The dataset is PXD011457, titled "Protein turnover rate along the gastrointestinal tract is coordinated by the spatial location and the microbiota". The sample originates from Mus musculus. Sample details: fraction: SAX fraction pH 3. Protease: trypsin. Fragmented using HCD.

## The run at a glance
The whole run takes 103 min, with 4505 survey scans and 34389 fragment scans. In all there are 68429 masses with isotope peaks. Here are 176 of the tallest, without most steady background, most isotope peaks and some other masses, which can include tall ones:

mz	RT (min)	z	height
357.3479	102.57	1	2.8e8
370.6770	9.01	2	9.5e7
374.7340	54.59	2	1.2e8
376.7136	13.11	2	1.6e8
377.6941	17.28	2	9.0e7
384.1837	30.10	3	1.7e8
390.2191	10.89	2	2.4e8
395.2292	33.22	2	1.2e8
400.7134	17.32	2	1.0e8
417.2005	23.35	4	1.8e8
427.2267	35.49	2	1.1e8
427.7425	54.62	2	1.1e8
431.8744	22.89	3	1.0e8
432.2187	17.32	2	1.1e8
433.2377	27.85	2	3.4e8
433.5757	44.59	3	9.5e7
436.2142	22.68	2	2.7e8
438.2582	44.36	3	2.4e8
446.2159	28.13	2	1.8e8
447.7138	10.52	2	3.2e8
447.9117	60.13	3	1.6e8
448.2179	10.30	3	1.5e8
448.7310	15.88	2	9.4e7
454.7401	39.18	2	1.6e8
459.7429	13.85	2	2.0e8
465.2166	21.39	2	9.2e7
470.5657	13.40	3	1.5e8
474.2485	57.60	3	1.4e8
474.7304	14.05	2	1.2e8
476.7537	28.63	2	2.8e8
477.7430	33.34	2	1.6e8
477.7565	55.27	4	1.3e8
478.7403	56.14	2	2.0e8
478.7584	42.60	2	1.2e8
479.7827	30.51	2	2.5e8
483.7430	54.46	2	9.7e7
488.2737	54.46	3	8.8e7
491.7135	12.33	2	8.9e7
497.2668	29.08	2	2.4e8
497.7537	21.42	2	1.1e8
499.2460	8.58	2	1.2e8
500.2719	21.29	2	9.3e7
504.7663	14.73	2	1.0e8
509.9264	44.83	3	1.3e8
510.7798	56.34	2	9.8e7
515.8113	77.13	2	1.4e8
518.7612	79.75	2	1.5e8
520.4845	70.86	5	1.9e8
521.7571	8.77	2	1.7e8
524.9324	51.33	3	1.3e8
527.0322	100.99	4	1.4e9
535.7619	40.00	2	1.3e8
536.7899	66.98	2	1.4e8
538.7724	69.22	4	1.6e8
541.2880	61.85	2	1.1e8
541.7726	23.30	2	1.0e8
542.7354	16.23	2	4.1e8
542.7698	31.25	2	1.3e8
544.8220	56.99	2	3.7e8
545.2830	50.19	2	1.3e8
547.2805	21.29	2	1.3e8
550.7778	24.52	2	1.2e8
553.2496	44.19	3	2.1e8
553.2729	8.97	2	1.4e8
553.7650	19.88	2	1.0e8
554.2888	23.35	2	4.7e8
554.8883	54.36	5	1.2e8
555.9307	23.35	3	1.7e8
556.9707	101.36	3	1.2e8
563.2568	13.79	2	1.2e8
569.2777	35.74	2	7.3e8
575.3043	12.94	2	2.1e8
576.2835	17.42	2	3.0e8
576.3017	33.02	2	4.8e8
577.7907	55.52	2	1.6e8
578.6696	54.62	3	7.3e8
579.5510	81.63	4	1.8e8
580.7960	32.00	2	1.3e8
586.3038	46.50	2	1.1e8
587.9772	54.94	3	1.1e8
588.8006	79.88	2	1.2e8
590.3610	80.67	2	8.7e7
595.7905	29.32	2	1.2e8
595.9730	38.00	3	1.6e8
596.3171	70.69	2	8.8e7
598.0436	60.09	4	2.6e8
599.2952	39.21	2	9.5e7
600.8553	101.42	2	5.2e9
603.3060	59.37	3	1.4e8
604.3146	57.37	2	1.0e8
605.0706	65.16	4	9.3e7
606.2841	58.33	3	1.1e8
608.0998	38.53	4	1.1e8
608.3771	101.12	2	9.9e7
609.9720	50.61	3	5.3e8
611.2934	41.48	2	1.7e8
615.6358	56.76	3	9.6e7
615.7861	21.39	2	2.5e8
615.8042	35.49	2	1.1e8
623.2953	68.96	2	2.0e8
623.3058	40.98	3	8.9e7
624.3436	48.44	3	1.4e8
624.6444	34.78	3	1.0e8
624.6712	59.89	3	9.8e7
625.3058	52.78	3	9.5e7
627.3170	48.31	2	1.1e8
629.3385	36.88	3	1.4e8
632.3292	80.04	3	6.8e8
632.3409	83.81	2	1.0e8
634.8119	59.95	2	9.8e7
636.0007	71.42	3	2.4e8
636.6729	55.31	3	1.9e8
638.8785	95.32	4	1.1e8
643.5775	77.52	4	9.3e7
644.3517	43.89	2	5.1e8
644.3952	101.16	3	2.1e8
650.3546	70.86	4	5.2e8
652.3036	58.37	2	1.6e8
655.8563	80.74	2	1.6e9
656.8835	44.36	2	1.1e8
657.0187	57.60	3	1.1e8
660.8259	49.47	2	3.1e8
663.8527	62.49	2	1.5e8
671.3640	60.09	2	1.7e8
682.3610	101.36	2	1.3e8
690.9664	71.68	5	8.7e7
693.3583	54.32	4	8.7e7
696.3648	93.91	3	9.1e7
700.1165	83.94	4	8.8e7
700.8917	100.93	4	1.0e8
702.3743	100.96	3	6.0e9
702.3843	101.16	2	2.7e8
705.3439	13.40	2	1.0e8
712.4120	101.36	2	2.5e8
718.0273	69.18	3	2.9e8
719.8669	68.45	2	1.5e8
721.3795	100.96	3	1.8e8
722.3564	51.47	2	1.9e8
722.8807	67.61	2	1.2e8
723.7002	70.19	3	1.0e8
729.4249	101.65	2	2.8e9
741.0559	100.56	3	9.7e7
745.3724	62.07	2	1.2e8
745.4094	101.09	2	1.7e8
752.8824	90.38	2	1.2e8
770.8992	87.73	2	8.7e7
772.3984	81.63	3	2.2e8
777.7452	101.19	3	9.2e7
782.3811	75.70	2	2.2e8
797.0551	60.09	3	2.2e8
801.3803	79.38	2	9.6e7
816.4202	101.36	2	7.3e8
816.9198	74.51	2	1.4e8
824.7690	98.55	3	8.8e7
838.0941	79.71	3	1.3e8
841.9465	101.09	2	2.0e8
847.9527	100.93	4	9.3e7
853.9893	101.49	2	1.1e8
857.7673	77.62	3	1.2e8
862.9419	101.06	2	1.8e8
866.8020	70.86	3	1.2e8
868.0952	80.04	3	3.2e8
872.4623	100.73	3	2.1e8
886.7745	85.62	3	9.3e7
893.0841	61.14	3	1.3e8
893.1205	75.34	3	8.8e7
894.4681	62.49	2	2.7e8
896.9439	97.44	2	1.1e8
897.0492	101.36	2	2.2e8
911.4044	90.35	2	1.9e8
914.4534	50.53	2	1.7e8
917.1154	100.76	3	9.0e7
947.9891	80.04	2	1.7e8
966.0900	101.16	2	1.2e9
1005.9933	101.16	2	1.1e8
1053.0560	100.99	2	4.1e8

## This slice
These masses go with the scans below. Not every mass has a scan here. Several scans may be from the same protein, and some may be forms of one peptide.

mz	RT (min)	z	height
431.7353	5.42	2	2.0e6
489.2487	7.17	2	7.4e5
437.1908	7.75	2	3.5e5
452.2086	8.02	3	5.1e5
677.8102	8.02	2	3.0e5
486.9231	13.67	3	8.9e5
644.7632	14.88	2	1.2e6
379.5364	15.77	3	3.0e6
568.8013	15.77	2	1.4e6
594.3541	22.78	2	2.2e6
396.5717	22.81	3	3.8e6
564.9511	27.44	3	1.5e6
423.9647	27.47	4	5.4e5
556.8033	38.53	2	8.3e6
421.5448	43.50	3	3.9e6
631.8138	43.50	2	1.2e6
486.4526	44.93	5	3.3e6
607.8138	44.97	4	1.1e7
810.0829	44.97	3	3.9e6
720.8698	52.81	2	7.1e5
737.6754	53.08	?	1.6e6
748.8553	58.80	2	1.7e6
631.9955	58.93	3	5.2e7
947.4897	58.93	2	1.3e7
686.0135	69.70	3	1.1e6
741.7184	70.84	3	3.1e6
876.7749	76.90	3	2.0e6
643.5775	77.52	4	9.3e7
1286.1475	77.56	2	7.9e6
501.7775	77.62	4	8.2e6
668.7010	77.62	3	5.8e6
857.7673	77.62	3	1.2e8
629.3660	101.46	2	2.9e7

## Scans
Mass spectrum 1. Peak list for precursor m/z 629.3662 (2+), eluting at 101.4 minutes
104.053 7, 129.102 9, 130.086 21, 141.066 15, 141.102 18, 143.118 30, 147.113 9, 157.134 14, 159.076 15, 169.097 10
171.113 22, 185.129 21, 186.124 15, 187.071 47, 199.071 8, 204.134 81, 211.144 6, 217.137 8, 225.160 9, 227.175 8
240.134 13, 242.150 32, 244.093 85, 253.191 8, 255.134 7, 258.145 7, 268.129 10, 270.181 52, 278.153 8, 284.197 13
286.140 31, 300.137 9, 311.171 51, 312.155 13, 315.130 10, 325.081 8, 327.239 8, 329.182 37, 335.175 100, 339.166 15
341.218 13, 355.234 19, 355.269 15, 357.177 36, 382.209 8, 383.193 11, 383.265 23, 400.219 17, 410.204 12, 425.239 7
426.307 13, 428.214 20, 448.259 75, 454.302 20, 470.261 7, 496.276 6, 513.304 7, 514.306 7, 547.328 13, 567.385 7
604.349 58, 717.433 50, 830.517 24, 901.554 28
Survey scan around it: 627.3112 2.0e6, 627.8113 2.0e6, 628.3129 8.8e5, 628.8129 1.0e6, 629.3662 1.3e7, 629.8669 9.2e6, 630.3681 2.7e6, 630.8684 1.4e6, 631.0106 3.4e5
Candidate: ADGLAILGVLM[Carbamidomethyl]K (prob. 65%) / ADGLAILGVLMK[Carbamidomethyl] (prob. 10%)
Fragment assignments, taking the likeliest candidate:
147.113	y1
335.175	y2
448.259	y3
547.328	y4
604.349	y5
717.433	y6
830.517	y7
901.554	y8
187.071	b2
244.093	b3
357.177	b4
428.214	b5
129.102	y1-H2O
130.086	y1-NH3
339.166	b4-H2O
410.204	b5-H2O
159.076	a2
329.182	a4
400.219	a5
143.118	GL-CO internal
157.134	LA-CO internal
171.113	GL internal
185.129	LA internal
227.175	IL internal
242.150	GLA internal
270.181	LGV internal
284.197	ILG internal
286.140	DGL internal
355.234	GLAI internal
383.265	ILGV internal
104.053	imm M

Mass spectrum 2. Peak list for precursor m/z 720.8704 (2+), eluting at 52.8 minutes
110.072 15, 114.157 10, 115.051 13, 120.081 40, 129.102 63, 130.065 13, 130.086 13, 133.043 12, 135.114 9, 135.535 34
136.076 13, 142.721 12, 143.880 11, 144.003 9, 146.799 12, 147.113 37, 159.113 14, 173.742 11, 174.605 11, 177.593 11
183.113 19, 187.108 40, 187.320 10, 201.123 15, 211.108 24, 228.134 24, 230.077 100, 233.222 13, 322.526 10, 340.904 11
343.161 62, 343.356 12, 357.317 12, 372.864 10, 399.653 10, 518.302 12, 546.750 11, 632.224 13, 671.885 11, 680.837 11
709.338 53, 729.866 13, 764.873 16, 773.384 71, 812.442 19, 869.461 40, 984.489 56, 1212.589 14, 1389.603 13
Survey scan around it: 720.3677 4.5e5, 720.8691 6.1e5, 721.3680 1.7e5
Candidate: LNDIDGFFTRNK as its M+1 isotope (prob. 99%)
Fragment assignments:
147.113	y1
518.302	y4
812.442	y6
869.461	y7
984.489	y8
1212.589	y10
228.134	b2
343.161	b3
129.102	y1-H2O
130.086	y1-NH3
211.108	b2-NH3
120.081	imm F

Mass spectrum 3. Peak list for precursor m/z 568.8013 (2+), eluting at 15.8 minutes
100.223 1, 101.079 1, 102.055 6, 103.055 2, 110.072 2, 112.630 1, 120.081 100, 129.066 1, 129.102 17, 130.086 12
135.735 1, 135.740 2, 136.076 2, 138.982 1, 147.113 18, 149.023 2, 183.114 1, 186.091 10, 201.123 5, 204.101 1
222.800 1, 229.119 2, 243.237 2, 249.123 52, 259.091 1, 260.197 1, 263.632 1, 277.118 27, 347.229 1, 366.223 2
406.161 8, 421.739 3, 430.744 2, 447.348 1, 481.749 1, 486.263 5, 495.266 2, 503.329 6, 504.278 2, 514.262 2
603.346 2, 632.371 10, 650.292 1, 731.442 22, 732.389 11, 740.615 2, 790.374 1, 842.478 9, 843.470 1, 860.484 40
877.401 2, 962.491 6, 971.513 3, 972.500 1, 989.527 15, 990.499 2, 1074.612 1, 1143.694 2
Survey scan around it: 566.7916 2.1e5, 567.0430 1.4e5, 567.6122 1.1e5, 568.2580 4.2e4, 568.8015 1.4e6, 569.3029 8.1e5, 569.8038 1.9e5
Candidate: FEEVERSLK (prob. 99%)
Fragment assignments:
147.113	y1
260.197	y2
347.229	y3
503.329	y4
632.371	y5
731.442	y6
366.223	y6^2
860.484	y7
430.744	y7^2
989.527	y8
495.266	y8^2
277.118	b2
406.161	b3
790.374	b6
877.401	b7
129.102	y1-H2O
130.086	y1-NH3
842.478	y7-H2O
421.739	y7-H2O^2
971.513	y8-H2O
972.500	y8-NH3
486.263	y8-H2O^2
249.123	a2
183.114	SL-H2O internal
201.123	SL internal
229.119	EV internal
259.091	EE internal
514.262	EVER internal
102.055	imm E
120.081	imm F

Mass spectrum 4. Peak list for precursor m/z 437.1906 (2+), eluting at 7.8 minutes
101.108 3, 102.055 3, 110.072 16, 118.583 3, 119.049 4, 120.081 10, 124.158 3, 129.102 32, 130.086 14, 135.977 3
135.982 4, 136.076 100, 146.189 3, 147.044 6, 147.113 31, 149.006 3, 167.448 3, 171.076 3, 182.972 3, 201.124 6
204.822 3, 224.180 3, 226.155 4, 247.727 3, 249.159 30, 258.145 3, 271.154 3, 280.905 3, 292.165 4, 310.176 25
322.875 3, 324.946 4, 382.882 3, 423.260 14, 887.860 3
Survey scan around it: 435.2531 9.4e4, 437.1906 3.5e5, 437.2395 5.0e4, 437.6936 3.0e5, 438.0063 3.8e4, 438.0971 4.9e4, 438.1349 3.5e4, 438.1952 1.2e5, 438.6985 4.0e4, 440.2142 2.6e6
Candidate: no reliable match

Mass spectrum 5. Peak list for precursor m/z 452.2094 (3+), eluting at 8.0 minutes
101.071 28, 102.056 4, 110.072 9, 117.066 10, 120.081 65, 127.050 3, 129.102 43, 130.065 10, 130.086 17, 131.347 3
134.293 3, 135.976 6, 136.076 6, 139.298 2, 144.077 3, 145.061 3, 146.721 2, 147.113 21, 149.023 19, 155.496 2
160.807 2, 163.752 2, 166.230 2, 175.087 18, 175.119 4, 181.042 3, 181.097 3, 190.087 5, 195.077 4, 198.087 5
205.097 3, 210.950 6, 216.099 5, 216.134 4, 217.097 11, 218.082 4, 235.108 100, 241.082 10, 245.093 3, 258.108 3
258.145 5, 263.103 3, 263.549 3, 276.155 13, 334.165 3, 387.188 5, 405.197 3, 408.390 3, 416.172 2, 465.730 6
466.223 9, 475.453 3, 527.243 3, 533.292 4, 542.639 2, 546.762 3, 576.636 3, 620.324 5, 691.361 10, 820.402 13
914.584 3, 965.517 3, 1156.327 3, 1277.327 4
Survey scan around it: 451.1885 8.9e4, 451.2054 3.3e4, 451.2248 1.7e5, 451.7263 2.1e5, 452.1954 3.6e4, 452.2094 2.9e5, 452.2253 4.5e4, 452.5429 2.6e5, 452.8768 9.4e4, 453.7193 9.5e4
Candidate: DFGSQEASKEEK (prob. 99%)
Fragment assignments:
147.113	y1
276.155	y2
405.197	y3
533.292	y4
620.324	y5
691.361	y6
820.402	y7
546.762	y10^2
263.103	b2
129.102	y1-H2O
130.086	y1-NH3
258.145	y2-H2O
387.188	y3-H2O
465.730	y8-H2O^2
466.223	y8-NH3^2
245.093	b2-H2O
235.108	a2
117.066	GS-CO internal
127.050	GS-H2O internal
145.061	GS internal
198.087	SQ-H2O internal
205.097	FG internal
216.099	SQ internal
216.134	SK internal
258.108	QE internal
101.071	imm Q
102.056	imm E
120.081	imm F

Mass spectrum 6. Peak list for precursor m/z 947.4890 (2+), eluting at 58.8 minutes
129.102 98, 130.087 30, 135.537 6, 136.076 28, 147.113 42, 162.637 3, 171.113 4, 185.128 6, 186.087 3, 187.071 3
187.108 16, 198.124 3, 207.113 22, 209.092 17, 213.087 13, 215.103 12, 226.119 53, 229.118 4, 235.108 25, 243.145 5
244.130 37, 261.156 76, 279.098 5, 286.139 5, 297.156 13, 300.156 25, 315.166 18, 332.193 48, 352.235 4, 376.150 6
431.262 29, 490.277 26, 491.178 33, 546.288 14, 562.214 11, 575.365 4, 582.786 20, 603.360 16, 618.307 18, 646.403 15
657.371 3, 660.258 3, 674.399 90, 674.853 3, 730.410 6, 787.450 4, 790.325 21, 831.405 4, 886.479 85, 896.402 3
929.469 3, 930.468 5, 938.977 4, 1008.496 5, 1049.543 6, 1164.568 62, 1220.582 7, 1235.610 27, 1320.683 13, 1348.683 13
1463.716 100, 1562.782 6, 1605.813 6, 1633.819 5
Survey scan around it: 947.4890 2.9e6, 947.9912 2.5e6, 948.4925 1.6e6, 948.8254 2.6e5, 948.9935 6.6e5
Candidate: AYVRLAPDYDALDVANK (prob. 99%)
Fragment assignments:
147.113	y1
261.156	y2
332.193	y3
431.262	y4
546.288	y5
730.410	y7
1008.496	y9
1220.582	y11
235.108	b2
490.277	b4
603.360	b5
674.399	b6
886.479	b8
1049.543	b9
1164.568	b10
582.786	b10^2
1235.610	b11
618.307	b11^2
1348.683	b12
674.853	b12^2
1463.716	b13
1562.782	b14
1633.819	b15
129.102	y1-H2O
130.087	y1-NH3
243.145	y2-H2O
244.130	y2-NH3
315.166	y3-NH3
657.371	b6-NH3
207.113	a2
575.365	a5
646.403	a6
938.977	parent-NH3^2
171.113	VA internal
185.128	LA internal
186.087	AN internal
187.071	DA internal
187.108	DV-CO internal
213.087	PD internal
215.103	DV internal
229.118	LD internal
279.098	DY internal
286.139	DVA internal
300.156	DAL internal
376.150	PDY internal
491.178	PDYD internal
562.214	PDYDA internal
136.076	imm Y

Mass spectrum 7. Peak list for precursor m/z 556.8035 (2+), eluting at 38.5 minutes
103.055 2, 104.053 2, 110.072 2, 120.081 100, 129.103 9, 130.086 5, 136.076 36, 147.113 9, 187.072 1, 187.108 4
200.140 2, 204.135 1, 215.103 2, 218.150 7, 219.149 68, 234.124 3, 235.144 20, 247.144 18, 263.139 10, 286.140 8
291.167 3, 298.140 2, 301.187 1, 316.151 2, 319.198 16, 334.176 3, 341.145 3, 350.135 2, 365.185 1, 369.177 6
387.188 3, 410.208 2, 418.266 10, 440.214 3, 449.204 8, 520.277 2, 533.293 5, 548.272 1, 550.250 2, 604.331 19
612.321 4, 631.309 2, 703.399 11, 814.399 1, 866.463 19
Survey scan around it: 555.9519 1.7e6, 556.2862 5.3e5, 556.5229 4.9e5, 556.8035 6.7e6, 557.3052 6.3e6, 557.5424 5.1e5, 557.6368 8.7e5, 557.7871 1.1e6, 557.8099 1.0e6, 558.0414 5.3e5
Candidate: FVYVADVTAK (prob. 99%)
Fragment assignments:
147.113	y1
218.150	y2
319.198	y3
418.266	y4
533.293	y5
604.331	y6
703.399	y7
866.463	y8
247.144	b2
410.208	b3
129.103	y1-H2O
130.086	y1-NH3
200.140	y2-H2O
301.187	y3-H2O
219.149	a2
187.072	AD internal
187.108	DV-CO internal
215.103	DV internal
235.144	VY-CO internal
263.139	VY internal
286.140	VAD internal
298.140	DVT-H2O internal
316.151	DVT internal
334.176	YVA internal
387.188	ADVT internal
449.204	YVAD internal
120.081	imm F
136.076	imm Y

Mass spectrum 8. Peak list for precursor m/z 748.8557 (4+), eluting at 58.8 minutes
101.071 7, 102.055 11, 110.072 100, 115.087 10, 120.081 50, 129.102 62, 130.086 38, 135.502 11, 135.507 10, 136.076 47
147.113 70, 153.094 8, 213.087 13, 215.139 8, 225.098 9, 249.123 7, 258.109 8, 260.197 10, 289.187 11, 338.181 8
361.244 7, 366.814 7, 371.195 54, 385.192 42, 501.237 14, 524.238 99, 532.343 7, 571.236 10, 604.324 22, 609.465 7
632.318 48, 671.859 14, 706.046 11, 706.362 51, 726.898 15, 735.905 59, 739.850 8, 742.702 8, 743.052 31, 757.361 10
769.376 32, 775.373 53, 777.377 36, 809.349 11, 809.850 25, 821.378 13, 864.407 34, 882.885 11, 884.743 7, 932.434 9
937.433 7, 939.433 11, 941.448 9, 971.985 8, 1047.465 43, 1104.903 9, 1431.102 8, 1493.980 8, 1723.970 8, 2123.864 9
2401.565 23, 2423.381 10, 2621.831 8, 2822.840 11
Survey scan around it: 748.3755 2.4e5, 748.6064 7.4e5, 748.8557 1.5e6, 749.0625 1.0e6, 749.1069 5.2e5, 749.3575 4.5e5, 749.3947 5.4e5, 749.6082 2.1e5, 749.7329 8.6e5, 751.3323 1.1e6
Candidate: AMRTTAHYDPDTQEFILHSPDFEAAK as its M+1 isotope (prob. 90%)
Fragment assignments:
147.113	y1
289.187	y3
777.377	y7
864.407	y8
501.237	y9^2
632.318	b6
769.376	b7
385.192	b7^2
932.434	b8
1047.465	b9
524.238	b9^2
809.349	b14^2
882.885	b15^2
939.433	b16^2
129.102	y1-H2O
130.086	y1-NH3
604.324	a6
213.087	DP internal
225.098	HS internal
258.109	QE internal
338.181	LHS internal
571.236	PDTQE internal
101.071	imm Q
102.055	imm E
110.072	imm H
120.081	imm F
136.076	imm Y
809.850	b14^2 iso1

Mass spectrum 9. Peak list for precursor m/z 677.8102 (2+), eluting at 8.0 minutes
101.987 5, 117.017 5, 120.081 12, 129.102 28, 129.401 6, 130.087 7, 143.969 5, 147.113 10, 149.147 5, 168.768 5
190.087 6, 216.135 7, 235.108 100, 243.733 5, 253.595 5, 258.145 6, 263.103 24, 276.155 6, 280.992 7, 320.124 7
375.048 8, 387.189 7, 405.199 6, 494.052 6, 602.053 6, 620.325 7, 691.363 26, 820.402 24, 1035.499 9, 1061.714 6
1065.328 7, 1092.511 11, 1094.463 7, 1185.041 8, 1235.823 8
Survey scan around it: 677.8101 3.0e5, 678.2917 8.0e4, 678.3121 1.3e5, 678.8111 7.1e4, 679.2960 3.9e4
The same neutral mass as scan 5, at another charge and at about the same time. The peaks in common include that scan's b2, y1, y2, y3, y5, y6 and y7.
Candidate: DFGSQEASKEEK (prob. 99%)
Fragment assignments:
147.113	y1
276.155	y2
405.199	y3
620.325	y5
691.363	y6
820.402	y7
1035.499	y9
1092.511	y10
263.103	b2
320.124	b3
129.102	y1-H2O
130.087	y1-NH3
258.145	y2-H2O
387.189	y3-H2O
235.108	a2
216.135	SK internal
120.081	imm F

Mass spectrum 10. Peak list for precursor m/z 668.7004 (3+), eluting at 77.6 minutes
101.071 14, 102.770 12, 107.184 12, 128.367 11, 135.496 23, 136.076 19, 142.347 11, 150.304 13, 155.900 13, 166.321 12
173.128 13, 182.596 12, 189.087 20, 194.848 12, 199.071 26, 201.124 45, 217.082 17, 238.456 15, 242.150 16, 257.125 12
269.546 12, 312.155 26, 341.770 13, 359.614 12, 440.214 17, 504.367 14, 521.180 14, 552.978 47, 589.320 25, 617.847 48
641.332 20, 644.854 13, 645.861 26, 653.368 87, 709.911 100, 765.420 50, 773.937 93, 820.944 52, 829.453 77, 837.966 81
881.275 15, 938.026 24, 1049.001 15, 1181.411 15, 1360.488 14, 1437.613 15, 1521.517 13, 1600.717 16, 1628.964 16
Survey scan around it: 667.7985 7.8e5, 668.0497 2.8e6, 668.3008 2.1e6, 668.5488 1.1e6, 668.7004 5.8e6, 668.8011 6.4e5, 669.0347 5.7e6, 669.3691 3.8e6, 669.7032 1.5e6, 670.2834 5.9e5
Candidate: ESLQQLAEVTREGFRLK (prob. 90%)
Fragment assignments:
617.847	y10^2
653.368	y11^2
709.911	y12^2
773.937	y13^2
837.966	y14^2
938.026	y16^2
217.082	b2
644.854	y11-NH3^2
765.420	y13-NH3^2
829.453	y14-NH3^2
199.071	b2-H2O
312.155	b3-H2O
440.214	b4-H2O
189.087	a2
173.128	SL-CO internal
201.124	SL internal
242.150	LQ internal
257.125	QQ internal
101.071	imm Q

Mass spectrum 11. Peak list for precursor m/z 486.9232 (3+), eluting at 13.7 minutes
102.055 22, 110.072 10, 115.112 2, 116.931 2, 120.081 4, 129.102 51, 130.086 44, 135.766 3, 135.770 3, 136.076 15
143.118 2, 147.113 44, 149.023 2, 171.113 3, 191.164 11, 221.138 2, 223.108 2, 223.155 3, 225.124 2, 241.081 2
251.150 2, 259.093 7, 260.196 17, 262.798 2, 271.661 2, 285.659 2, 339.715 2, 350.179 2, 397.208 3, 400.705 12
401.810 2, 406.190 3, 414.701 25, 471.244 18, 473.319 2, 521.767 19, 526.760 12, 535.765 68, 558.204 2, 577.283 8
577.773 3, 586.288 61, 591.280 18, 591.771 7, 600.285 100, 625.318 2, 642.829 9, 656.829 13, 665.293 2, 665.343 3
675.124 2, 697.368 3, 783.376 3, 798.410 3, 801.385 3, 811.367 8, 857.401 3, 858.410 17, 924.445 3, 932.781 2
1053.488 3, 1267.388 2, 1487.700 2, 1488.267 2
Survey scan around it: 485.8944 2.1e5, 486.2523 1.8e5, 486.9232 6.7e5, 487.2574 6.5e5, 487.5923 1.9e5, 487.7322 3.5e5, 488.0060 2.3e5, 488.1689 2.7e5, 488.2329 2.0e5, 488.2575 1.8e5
Candidate: QRREEELEELK (prob. 99%)
Fragment assignments:
147.113	y1
260.196	y2
221.138	b3^2
285.659	b4^2
350.179	b5^2
414.701	b6^2
471.244	b7^2
535.765	b8^2
600.285	b9^2
656.829	b10^2
129.102	y1-H2O
130.086	y1-NH3
811.367	b6-NH3
406.190	b6-NH3^2
924.445	b7-NH3
1053.488	b8-NH3
526.760	b8-H2O^2
591.280	b9-H2O^2
591.771	b9-NH3^2
241.081	EE-H2O internal
259.093	EE internal
102.055	imm E

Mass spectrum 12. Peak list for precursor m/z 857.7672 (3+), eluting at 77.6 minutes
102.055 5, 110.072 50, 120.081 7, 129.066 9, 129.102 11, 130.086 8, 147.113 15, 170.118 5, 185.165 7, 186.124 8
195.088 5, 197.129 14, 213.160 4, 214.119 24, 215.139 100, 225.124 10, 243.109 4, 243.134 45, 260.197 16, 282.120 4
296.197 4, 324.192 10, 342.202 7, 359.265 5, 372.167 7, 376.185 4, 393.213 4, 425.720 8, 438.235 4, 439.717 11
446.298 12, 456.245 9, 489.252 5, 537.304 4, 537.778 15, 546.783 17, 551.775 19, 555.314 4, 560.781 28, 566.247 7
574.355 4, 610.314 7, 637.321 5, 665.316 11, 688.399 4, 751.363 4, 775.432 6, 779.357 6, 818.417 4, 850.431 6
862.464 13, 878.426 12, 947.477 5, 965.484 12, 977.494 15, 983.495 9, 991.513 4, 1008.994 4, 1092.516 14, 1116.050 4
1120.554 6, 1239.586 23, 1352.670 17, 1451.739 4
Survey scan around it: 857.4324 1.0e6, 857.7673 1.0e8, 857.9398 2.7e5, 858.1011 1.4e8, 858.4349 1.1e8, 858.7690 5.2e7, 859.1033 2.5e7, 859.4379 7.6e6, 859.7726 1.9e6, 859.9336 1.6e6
Candidate: EIVNVGHSFHVIFDDSSNQSVLK (prob. 99%)
Fragment assignments:
147.113	y1
260.197	y2
359.265	y3
446.298	y4
574.355	y5
688.399	y6
775.432	y7
862.464	y8
977.494	y9
489.252	y9^2
1092.516	y10
1239.586	y11
1352.670	y12
1451.739	y13
1008.994	y18^2
243.134	b2
342.202	b3
456.245	b4
555.314	b5
983.495	b9
1120.554	b10
560.781	b10^2
610.314	b11^2
129.102	y1-H2O
130.086	y1-NH3
225.124	b2-H2O
324.192	b3-H2O
438.235	b4-H2O
537.304	b5-H2O
818.417	b8-H2O
965.484	b9-H2O
551.775	b10-H2O^2
102.055	a1
215.139	a2
185.165	IV-CO internal
186.124	VN-CO internal
195.088	GH internal
213.160	IV internal
214.119	VN internal
243.109	NQ internal
282.120	GHS internal
372.167	HSF internal
376.185	IFD internal
110.072	imm H
120.081	imm F

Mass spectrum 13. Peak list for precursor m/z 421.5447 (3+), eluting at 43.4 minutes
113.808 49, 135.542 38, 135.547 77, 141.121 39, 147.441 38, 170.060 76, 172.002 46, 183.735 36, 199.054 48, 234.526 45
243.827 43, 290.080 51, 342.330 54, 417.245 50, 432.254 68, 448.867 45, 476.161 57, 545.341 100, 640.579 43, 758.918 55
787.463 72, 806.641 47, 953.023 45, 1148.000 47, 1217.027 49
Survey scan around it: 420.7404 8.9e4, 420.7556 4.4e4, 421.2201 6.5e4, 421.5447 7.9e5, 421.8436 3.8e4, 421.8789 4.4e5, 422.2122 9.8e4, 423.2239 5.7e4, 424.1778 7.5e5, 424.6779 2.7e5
Candidate: C[Carbamidomethyl]EWELLERK (prob. 98%)
Fragment assignments:
432.254	y3
545.341	y4
787.463	y6
290.080	b2
476.161	b3

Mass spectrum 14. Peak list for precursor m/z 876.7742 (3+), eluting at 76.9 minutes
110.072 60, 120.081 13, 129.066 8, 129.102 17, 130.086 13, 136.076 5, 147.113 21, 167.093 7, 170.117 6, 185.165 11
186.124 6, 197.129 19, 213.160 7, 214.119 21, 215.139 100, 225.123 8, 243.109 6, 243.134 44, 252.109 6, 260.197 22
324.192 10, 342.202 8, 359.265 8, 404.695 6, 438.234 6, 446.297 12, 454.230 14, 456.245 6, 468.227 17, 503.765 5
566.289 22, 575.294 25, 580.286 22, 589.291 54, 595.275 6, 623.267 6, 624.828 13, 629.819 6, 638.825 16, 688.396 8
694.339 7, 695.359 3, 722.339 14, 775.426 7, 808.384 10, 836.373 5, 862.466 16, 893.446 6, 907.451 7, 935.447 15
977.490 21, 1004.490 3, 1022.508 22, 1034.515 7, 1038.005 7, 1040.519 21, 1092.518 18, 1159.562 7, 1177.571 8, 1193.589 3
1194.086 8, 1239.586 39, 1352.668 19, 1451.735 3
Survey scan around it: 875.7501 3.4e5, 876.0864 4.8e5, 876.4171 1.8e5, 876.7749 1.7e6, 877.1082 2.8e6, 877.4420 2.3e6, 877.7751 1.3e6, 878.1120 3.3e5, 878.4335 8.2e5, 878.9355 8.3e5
Relative to scan 12, this peptide measures about 57.02 Da heavier. Shared peaks include that scan's y6, y7, y8, y9, y10, y11, y12 and y13. Shifted by that mass, divided by the ion's charge: scan 12's b9 to 1040.519, b10 to 1177.571, b10^2 to 589.291, b11^2 to 638.825.
Candidate: EIVNVGH[Carbamidomethyl]SFHVIFDDSSNQSVLK (prob. 70%)
Fragment assignments:
147.113	y1
260.197	y2
359.265	y3
446.297	y4
688.396	y6
775.426	y7
862.466	y8
977.490	y9
1092.518	y10
1239.586	y11
1352.668	y12
1451.735	y13
1193.589	y21^2
243.134	b2
342.202	b3
456.245	b4
893.446	b8
1040.519	b9
1177.571	b10
589.291	b10^2
638.825	b11^2
129.102	y1-H2O
130.086	y1-NH3
225.123	b2-H2O
324.192	b3-H2O
438.234	b4-H2O
1022.508	b9-H2O
1159.562	b10-H2O
580.286	b10-H2O^2
629.819	b11-H2O^2
215.139	a2
185.165	IV-CO internal
186.124	VN-CO internal
213.160	IV internal
214.119	VN internal
243.109	NQ internal
252.109	GH[Carbamidomethyl] internal
110.072	imm H
120.081	imm F
1194.086	y21^2 iso1

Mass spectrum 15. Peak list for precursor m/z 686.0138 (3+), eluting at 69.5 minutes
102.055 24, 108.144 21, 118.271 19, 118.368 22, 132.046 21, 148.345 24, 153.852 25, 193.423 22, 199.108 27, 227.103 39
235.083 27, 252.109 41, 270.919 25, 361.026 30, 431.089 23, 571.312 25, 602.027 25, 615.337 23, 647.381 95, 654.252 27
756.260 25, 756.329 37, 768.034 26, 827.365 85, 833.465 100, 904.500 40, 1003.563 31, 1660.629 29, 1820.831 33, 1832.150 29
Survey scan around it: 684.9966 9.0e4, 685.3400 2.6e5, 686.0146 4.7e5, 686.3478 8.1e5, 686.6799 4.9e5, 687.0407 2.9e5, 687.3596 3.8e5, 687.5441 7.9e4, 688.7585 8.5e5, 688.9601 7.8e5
Candidate: NHIEDFAPEVAWVTRSGK (prob. 90%)
Fragment assignments:
647.381	y6
833.465	y7
904.500	y8
1003.563	y9
615.337	y11^2
252.109	b2
756.329	b6
827.365	b7
235.083	b2-NH3
199.108	PE-CO internal
227.103	PE internal
102.055	imm E

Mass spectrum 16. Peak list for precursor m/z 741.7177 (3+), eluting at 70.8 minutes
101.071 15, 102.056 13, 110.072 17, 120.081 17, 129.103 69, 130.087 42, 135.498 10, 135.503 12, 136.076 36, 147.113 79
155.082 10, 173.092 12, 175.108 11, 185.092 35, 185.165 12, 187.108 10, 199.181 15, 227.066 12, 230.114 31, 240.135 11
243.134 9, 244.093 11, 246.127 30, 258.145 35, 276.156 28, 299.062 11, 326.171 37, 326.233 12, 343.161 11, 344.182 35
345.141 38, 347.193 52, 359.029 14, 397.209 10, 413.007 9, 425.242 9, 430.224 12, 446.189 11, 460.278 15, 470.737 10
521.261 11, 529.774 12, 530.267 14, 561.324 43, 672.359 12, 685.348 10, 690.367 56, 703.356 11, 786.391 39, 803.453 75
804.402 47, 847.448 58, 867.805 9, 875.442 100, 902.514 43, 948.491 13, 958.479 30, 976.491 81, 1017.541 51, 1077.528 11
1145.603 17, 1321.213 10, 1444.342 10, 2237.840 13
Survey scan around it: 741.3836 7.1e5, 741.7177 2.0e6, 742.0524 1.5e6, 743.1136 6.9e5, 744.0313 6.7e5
Candidate: C[Carbamidomethyl]IRVSSTATTQDVIETLAEK as its M+1 isotope (prob. 99%)
Fragment assignments:
147.113	y1
276.156	y2
347.193	y3
460.278	y4
561.324	y5
690.367	y6
803.453	y7
902.514	y8
1017.541	y9
1145.603	y10
430.224	b3
703.356	b6
804.402	b7
875.442	b8
976.491	b9
1077.528	b10
129.103	y1-H2O
130.087	y1-NH3
258.145	y2-H2O
672.359	y6-H2O
685.348	b6-H2O
786.391	b7-H2O
958.479	b9-H2O
530.267	b10-H2O^2
246.127	a2
847.448	a8
948.491	a9
155.082	TA-H2O internal
173.092	TA internal
187.108	VS internal
230.114	TQ internal
243.134	IE internal
244.093	QD internal
326.171	IET-H2O internal
343.161	QDV internal
344.182	IET internal
345.141	TQD internal
446.189	TTQD internal
101.071	imm Q
102.056	imm E

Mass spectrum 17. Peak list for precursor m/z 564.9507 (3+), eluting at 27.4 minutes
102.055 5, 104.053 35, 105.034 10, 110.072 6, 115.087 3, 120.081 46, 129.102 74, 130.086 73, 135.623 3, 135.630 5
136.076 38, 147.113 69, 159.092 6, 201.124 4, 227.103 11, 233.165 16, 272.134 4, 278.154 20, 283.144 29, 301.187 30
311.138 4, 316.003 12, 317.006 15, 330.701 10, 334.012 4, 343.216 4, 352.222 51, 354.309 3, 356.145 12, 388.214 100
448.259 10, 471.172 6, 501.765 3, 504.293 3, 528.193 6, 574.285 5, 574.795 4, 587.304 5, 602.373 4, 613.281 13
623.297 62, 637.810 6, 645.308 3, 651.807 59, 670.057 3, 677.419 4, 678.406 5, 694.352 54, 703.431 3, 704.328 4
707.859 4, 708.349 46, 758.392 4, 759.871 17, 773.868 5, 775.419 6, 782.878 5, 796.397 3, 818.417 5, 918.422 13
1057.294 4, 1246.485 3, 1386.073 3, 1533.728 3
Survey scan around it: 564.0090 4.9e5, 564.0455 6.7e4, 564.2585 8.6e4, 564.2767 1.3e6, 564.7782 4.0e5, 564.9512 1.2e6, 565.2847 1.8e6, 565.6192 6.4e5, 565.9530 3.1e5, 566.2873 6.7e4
Candidate: LFSRRDPEEDGLMK (prob. 98%)
Fragment assignments:
147.113	y1
278.154	y2
448.259	y4
918.422	y8
504.293	b4
330.701	b5^2
775.419	b6
388.214	b6^2
623.297	b10^2
651.807	b11^2
708.349	b12^2
773.868	b13^2
129.102	y1-H2O
130.086	y1-NH3
758.392	b6-NH3
233.165	a2
227.103	PE internal
272.134	RD internal
356.145	PEE internal
471.172	DPEE internal
528.193	PEEDG internal
102.055	imm E
104.053	imm M
120.081	imm F

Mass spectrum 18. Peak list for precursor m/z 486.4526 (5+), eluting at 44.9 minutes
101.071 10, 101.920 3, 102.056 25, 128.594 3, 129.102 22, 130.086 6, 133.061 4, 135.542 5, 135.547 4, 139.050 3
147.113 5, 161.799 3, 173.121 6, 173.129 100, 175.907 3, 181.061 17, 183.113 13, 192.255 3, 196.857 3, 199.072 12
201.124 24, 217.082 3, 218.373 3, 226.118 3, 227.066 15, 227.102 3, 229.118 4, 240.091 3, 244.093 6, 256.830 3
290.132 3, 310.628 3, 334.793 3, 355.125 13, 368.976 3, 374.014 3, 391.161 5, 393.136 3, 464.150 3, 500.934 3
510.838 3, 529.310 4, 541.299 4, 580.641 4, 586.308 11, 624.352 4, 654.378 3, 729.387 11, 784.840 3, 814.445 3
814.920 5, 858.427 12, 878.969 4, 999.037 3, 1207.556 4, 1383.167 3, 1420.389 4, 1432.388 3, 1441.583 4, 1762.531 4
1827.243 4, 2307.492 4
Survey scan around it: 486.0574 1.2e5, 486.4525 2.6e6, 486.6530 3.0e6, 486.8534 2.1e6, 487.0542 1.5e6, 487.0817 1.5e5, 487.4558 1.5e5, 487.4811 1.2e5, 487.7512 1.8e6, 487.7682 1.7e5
Candidate: SLEDQVETLRAAKEEAERPEK (prob. 90%)
Fragment assignments:
147.113	y1
529.310	y4
729.387	y6
858.427	y7
814.445	y14^2
878.969	y15^2
201.124	b2
586.308	b10^2
129.102	y1-H2O
130.086	y1-NH3
183.113	b2-H2O
173.129	a2
227.102	PE internal
229.118	VE internal
244.093	DQ internal
101.071	imm Q
102.056	imm E

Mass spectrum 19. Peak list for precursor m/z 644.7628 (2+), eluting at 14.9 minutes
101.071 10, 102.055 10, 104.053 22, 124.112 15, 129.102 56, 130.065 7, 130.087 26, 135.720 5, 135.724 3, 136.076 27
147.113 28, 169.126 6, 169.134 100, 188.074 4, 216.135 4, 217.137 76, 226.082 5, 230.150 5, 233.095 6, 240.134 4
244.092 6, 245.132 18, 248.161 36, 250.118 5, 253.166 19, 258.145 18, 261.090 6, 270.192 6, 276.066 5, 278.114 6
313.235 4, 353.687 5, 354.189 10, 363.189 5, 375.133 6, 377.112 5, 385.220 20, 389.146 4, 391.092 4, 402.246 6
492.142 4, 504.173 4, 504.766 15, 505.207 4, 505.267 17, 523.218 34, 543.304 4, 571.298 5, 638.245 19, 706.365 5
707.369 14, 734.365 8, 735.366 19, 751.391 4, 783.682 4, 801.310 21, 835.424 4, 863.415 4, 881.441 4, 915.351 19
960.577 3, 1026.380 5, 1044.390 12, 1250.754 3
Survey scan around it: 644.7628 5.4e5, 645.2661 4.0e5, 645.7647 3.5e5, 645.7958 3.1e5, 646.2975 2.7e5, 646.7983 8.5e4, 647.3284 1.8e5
Candidate: IMENYDC[Carbamidomethyl]DTK (prob. 99%)
Fragment assignments:
147.113	y1
248.161	y2
363.189	y3
523.218	y4
638.245	y5
801.310	y6
915.351	y7
1044.390	y8
245.132	b2
129.102	y1-H2O
130.087	y1-NH3
230.150	y2-H2O
505.207	y4-H2O
1026.380	y8-H2O
217.137	a2
226.082	EN-H2O internal
233.095	ME-CO internal
244.092	EN internal
250.118	NY-CO internal
261.090	ME internal
276.066	DC[Carbamidomethyl] internal
278.114	NY internal
375.133	MEN internal
377.112	C[Carbamidomethyl]DT internal
391.092	DC[Carbamidomethyl]D internal
492.142	DC[Carbamidomethyl]DT internal
102.055	imm E
104.053	imm M
136.076	imm Y

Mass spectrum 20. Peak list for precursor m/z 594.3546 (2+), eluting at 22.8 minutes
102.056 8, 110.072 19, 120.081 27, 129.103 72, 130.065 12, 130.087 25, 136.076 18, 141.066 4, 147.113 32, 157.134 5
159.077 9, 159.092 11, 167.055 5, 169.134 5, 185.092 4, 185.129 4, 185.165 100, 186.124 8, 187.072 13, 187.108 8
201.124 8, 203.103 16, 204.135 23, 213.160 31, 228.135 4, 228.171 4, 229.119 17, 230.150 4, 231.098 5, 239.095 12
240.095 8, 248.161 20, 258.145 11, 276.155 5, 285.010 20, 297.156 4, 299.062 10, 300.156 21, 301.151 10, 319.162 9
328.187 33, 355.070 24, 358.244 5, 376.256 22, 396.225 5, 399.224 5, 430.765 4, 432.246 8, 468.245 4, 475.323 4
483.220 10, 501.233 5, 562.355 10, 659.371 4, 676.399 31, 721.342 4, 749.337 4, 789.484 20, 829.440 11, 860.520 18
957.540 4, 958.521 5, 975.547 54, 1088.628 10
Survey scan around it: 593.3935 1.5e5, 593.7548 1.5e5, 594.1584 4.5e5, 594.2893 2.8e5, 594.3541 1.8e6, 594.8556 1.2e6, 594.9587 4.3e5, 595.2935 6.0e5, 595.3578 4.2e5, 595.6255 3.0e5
Candidate: VLDALNSVKTK (prob. 99%)
Fragment assignments:
147.113	y1
248.161	y2
376.256	y3
475.323	y4
562.355	y5
676.399	y6
789.484	y7
860.520	y8
430.765	y8^2
975.547	y9
1088.628	y10
213.160	b2
328.187	b3
399.224	b4
129.103	y1-H2O
130.087	y1-NH3
230.150	y2-H2O
358.244	y3-H2O
659.371	y6-NH3
957.540	y9-H2O
958.521	y9-NH3
185.165	a2
157.134	AL-CO internal
159.077	DA-CO internal
185.129	AL internal
187.072	DA internal
187.108	SV internal
201.124	LD-CO internal
228.135	LN internal
228.171	VK internal
229.119	LD internal
300.156	LDA internal
301.151	NSV internal

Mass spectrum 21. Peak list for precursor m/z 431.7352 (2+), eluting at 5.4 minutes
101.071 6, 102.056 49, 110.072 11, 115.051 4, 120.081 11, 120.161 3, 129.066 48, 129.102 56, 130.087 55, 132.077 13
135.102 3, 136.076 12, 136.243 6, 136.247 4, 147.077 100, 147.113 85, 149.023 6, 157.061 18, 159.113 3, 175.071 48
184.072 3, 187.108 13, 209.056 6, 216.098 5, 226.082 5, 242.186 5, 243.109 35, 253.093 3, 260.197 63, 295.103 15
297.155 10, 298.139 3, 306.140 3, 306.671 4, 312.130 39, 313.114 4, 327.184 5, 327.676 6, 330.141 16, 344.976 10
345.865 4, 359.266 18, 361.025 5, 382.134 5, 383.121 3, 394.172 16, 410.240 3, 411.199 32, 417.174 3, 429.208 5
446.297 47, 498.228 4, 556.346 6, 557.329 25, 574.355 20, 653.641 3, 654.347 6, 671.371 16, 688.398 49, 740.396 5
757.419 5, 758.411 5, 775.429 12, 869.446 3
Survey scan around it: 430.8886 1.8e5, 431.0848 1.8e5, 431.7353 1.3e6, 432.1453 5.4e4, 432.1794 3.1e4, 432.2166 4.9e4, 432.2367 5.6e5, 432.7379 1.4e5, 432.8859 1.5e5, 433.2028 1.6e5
Against scan 12, the neutral mass is about 1708.82 Da lighter. Shared peaks include that scan's y1, y2, y3, y4, y5, y6 and y7.
Candidate: SSNQSVLK (prob. 99%)
Fragment assignments:
147.113	y1
260.197	y2
359.266	y3
446.297	y4
574.355	y5
688.398	y6
775.429	y7
175.071	b2
417.174	b4
129.102	y1-H2O
130.087	y1-NH3
242.186	y2-H2O
556.346	y5-H2O
557.329	y5-NH3
671.371	y6-NH3
757.419	y7-H2O
758.411	y7-NH3
157.061	b2-H2O
147.077	a2
159.113	SV-CO internal
187.108	SV internal
216.098	QS internal
243.109	NQ internal
312.130	SNQ-H2O internal
330.141	SNQ internal
429.208	NQSV internal
101.071	imm Q

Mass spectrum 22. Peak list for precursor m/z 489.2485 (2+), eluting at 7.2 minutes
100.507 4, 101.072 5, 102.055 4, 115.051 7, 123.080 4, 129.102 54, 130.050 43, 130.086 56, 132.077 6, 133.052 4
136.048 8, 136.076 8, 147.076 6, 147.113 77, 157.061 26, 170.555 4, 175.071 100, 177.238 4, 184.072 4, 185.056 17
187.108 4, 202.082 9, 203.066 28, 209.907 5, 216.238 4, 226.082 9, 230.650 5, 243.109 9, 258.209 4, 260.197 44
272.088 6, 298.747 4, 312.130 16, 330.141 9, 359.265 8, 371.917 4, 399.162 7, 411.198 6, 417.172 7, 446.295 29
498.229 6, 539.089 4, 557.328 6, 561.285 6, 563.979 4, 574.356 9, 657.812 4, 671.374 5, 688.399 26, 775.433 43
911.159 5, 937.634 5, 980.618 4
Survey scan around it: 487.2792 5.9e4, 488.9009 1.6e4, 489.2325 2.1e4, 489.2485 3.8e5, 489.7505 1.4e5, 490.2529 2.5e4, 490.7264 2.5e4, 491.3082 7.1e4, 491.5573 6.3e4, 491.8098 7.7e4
Against scan 21, this peptide measures about 115.03 Da heavier. Recurring here: that scan's y1, y2, y3, y4, y5, y6 and y7.
Candidate: DSSNQSVLK (prob. 99%)
Fragment assignments:
147.113	y1
260.197	y2
359.265	y3
446.295	y4
574.356	y5
688.399	y6
775.433	y7
203.066	b2
129.102	y1-H2O
130.086	y1-NH3
557.328	y5-NH3
671.374	y6-NH3
185.056	b2-H2O
272.088	b3-H2O
175.071	a2
184.072	SN-H2O internal
187.108	SV internal
202.082	SN internal
243.109	NQ internal
312.130	SNQ-H2O internal
330.141	SNQ internal
417.172	SSNQ internal
101.072	imm Q

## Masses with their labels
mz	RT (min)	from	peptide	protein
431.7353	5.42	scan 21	SSNQSVLK	Ca1
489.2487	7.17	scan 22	DSSNQSVLK	Ca1
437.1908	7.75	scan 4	no label	-
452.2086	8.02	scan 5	DFGSQEASKEEK	Vwa5a
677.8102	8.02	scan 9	DFGSQEASKEEK	Vwa5a
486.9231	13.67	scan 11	QRREEELEELK	Psme3ip1
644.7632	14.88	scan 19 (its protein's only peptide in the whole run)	IMENYDC[Carbamidomethyl]DTK	Abcf3 (rests on one peptide)
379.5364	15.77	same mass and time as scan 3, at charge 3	FEEVERSLK	Prkcsh
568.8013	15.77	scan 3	FEEVERSLK	Prkcsh
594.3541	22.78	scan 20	VLDALNSVKTK	Ca1
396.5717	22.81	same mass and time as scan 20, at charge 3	VLDALNSVKTK	Ca1
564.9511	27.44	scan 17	LFSRRDPEEDGLMK	Stag2
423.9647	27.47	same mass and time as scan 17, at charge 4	LFSRRDPEEDGLMK	Stag2
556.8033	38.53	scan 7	FVYVADVTAK	Pon3
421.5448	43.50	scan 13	C[Carbamidomethyl]EWELLERK	Vwa5a
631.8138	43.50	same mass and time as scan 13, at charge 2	C[Carbamidomethyl]EWELLERK	Vwa5a
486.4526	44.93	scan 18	SLEDQVETLRAAKEEAERPEK	Prkcsh
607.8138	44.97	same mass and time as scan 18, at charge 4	SLEDQVETLRAAKEEAERPEK	Prkcsh
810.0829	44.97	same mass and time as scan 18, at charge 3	SLEDQVETLRAAKEEAERPEK	Prkcsh
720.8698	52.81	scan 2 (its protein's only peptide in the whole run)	LNDIDGFFTRNK as its M+1 isotope	Qsox1 (rests on one peptide)
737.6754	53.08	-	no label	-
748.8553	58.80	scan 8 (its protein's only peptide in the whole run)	AMRTTAHYDPDTQEFILHSPDFEAAK as its M+1 isotope	Acox3 (rests on one peptide)
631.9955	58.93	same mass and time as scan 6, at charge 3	AYVRLAPDYDALDVANK	Rpl23a
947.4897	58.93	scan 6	AYVRLAPDYDALDVANK	Rpl23a
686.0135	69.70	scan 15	NHIEDFAPEVAWVTRSGK	Eprs1
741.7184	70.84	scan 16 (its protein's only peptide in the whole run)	C[Carbamidomethyl]IRVSSTATTQDVIETLAEK as its M+1 isotope	Afdn (rests on one peptide)
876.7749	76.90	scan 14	EIVNVGH[Carbamidomethyl]SFHVIFDDSSNQSVLK (uncertain)	Ca1, if the peptide is right
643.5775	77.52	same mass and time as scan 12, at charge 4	EIVNVGHSFHVIFDDSSNQSVLK	Ca1
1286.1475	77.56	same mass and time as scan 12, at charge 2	EIVNVGHSFHVIFDDSSNQSVLK	Ca1
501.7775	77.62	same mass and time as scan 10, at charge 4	ESLQQLAEVTREGFRLK	Prkcsh
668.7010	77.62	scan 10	ESLQQLAEVTREGFRLK	Prkcsh
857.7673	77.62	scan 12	EIVNVGHSFHVIFDDSSNQSVLK	Ca1
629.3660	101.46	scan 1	ADGLAILGVLM[Carbamidomethyl]K (uncertain)	Ca1, if the peptide is right

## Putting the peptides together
- Scans 3, 10 and 18: 3 peptides of Glucosidase 2 subunit beta (Prkcsh, O08795). These scans cover residues 125-141, 168-188 and 370-378 of its 521 residues.
- Scans 5, 9 and 13: 2 peptides of von Willebrand factor A domain-containing protein 5A (Vwa5a, Q99KC8). These scans cover residues 558-569 and 750-758 of its 793 residues.
- Scans 12, 20, 21 and 22: 4 peptides of Carbonic anhydrase 1 (Ca1, P13634). These scans cover residues 59-81 and 161-171 of its 261 residues. Scans 1 and 14 may belong here too.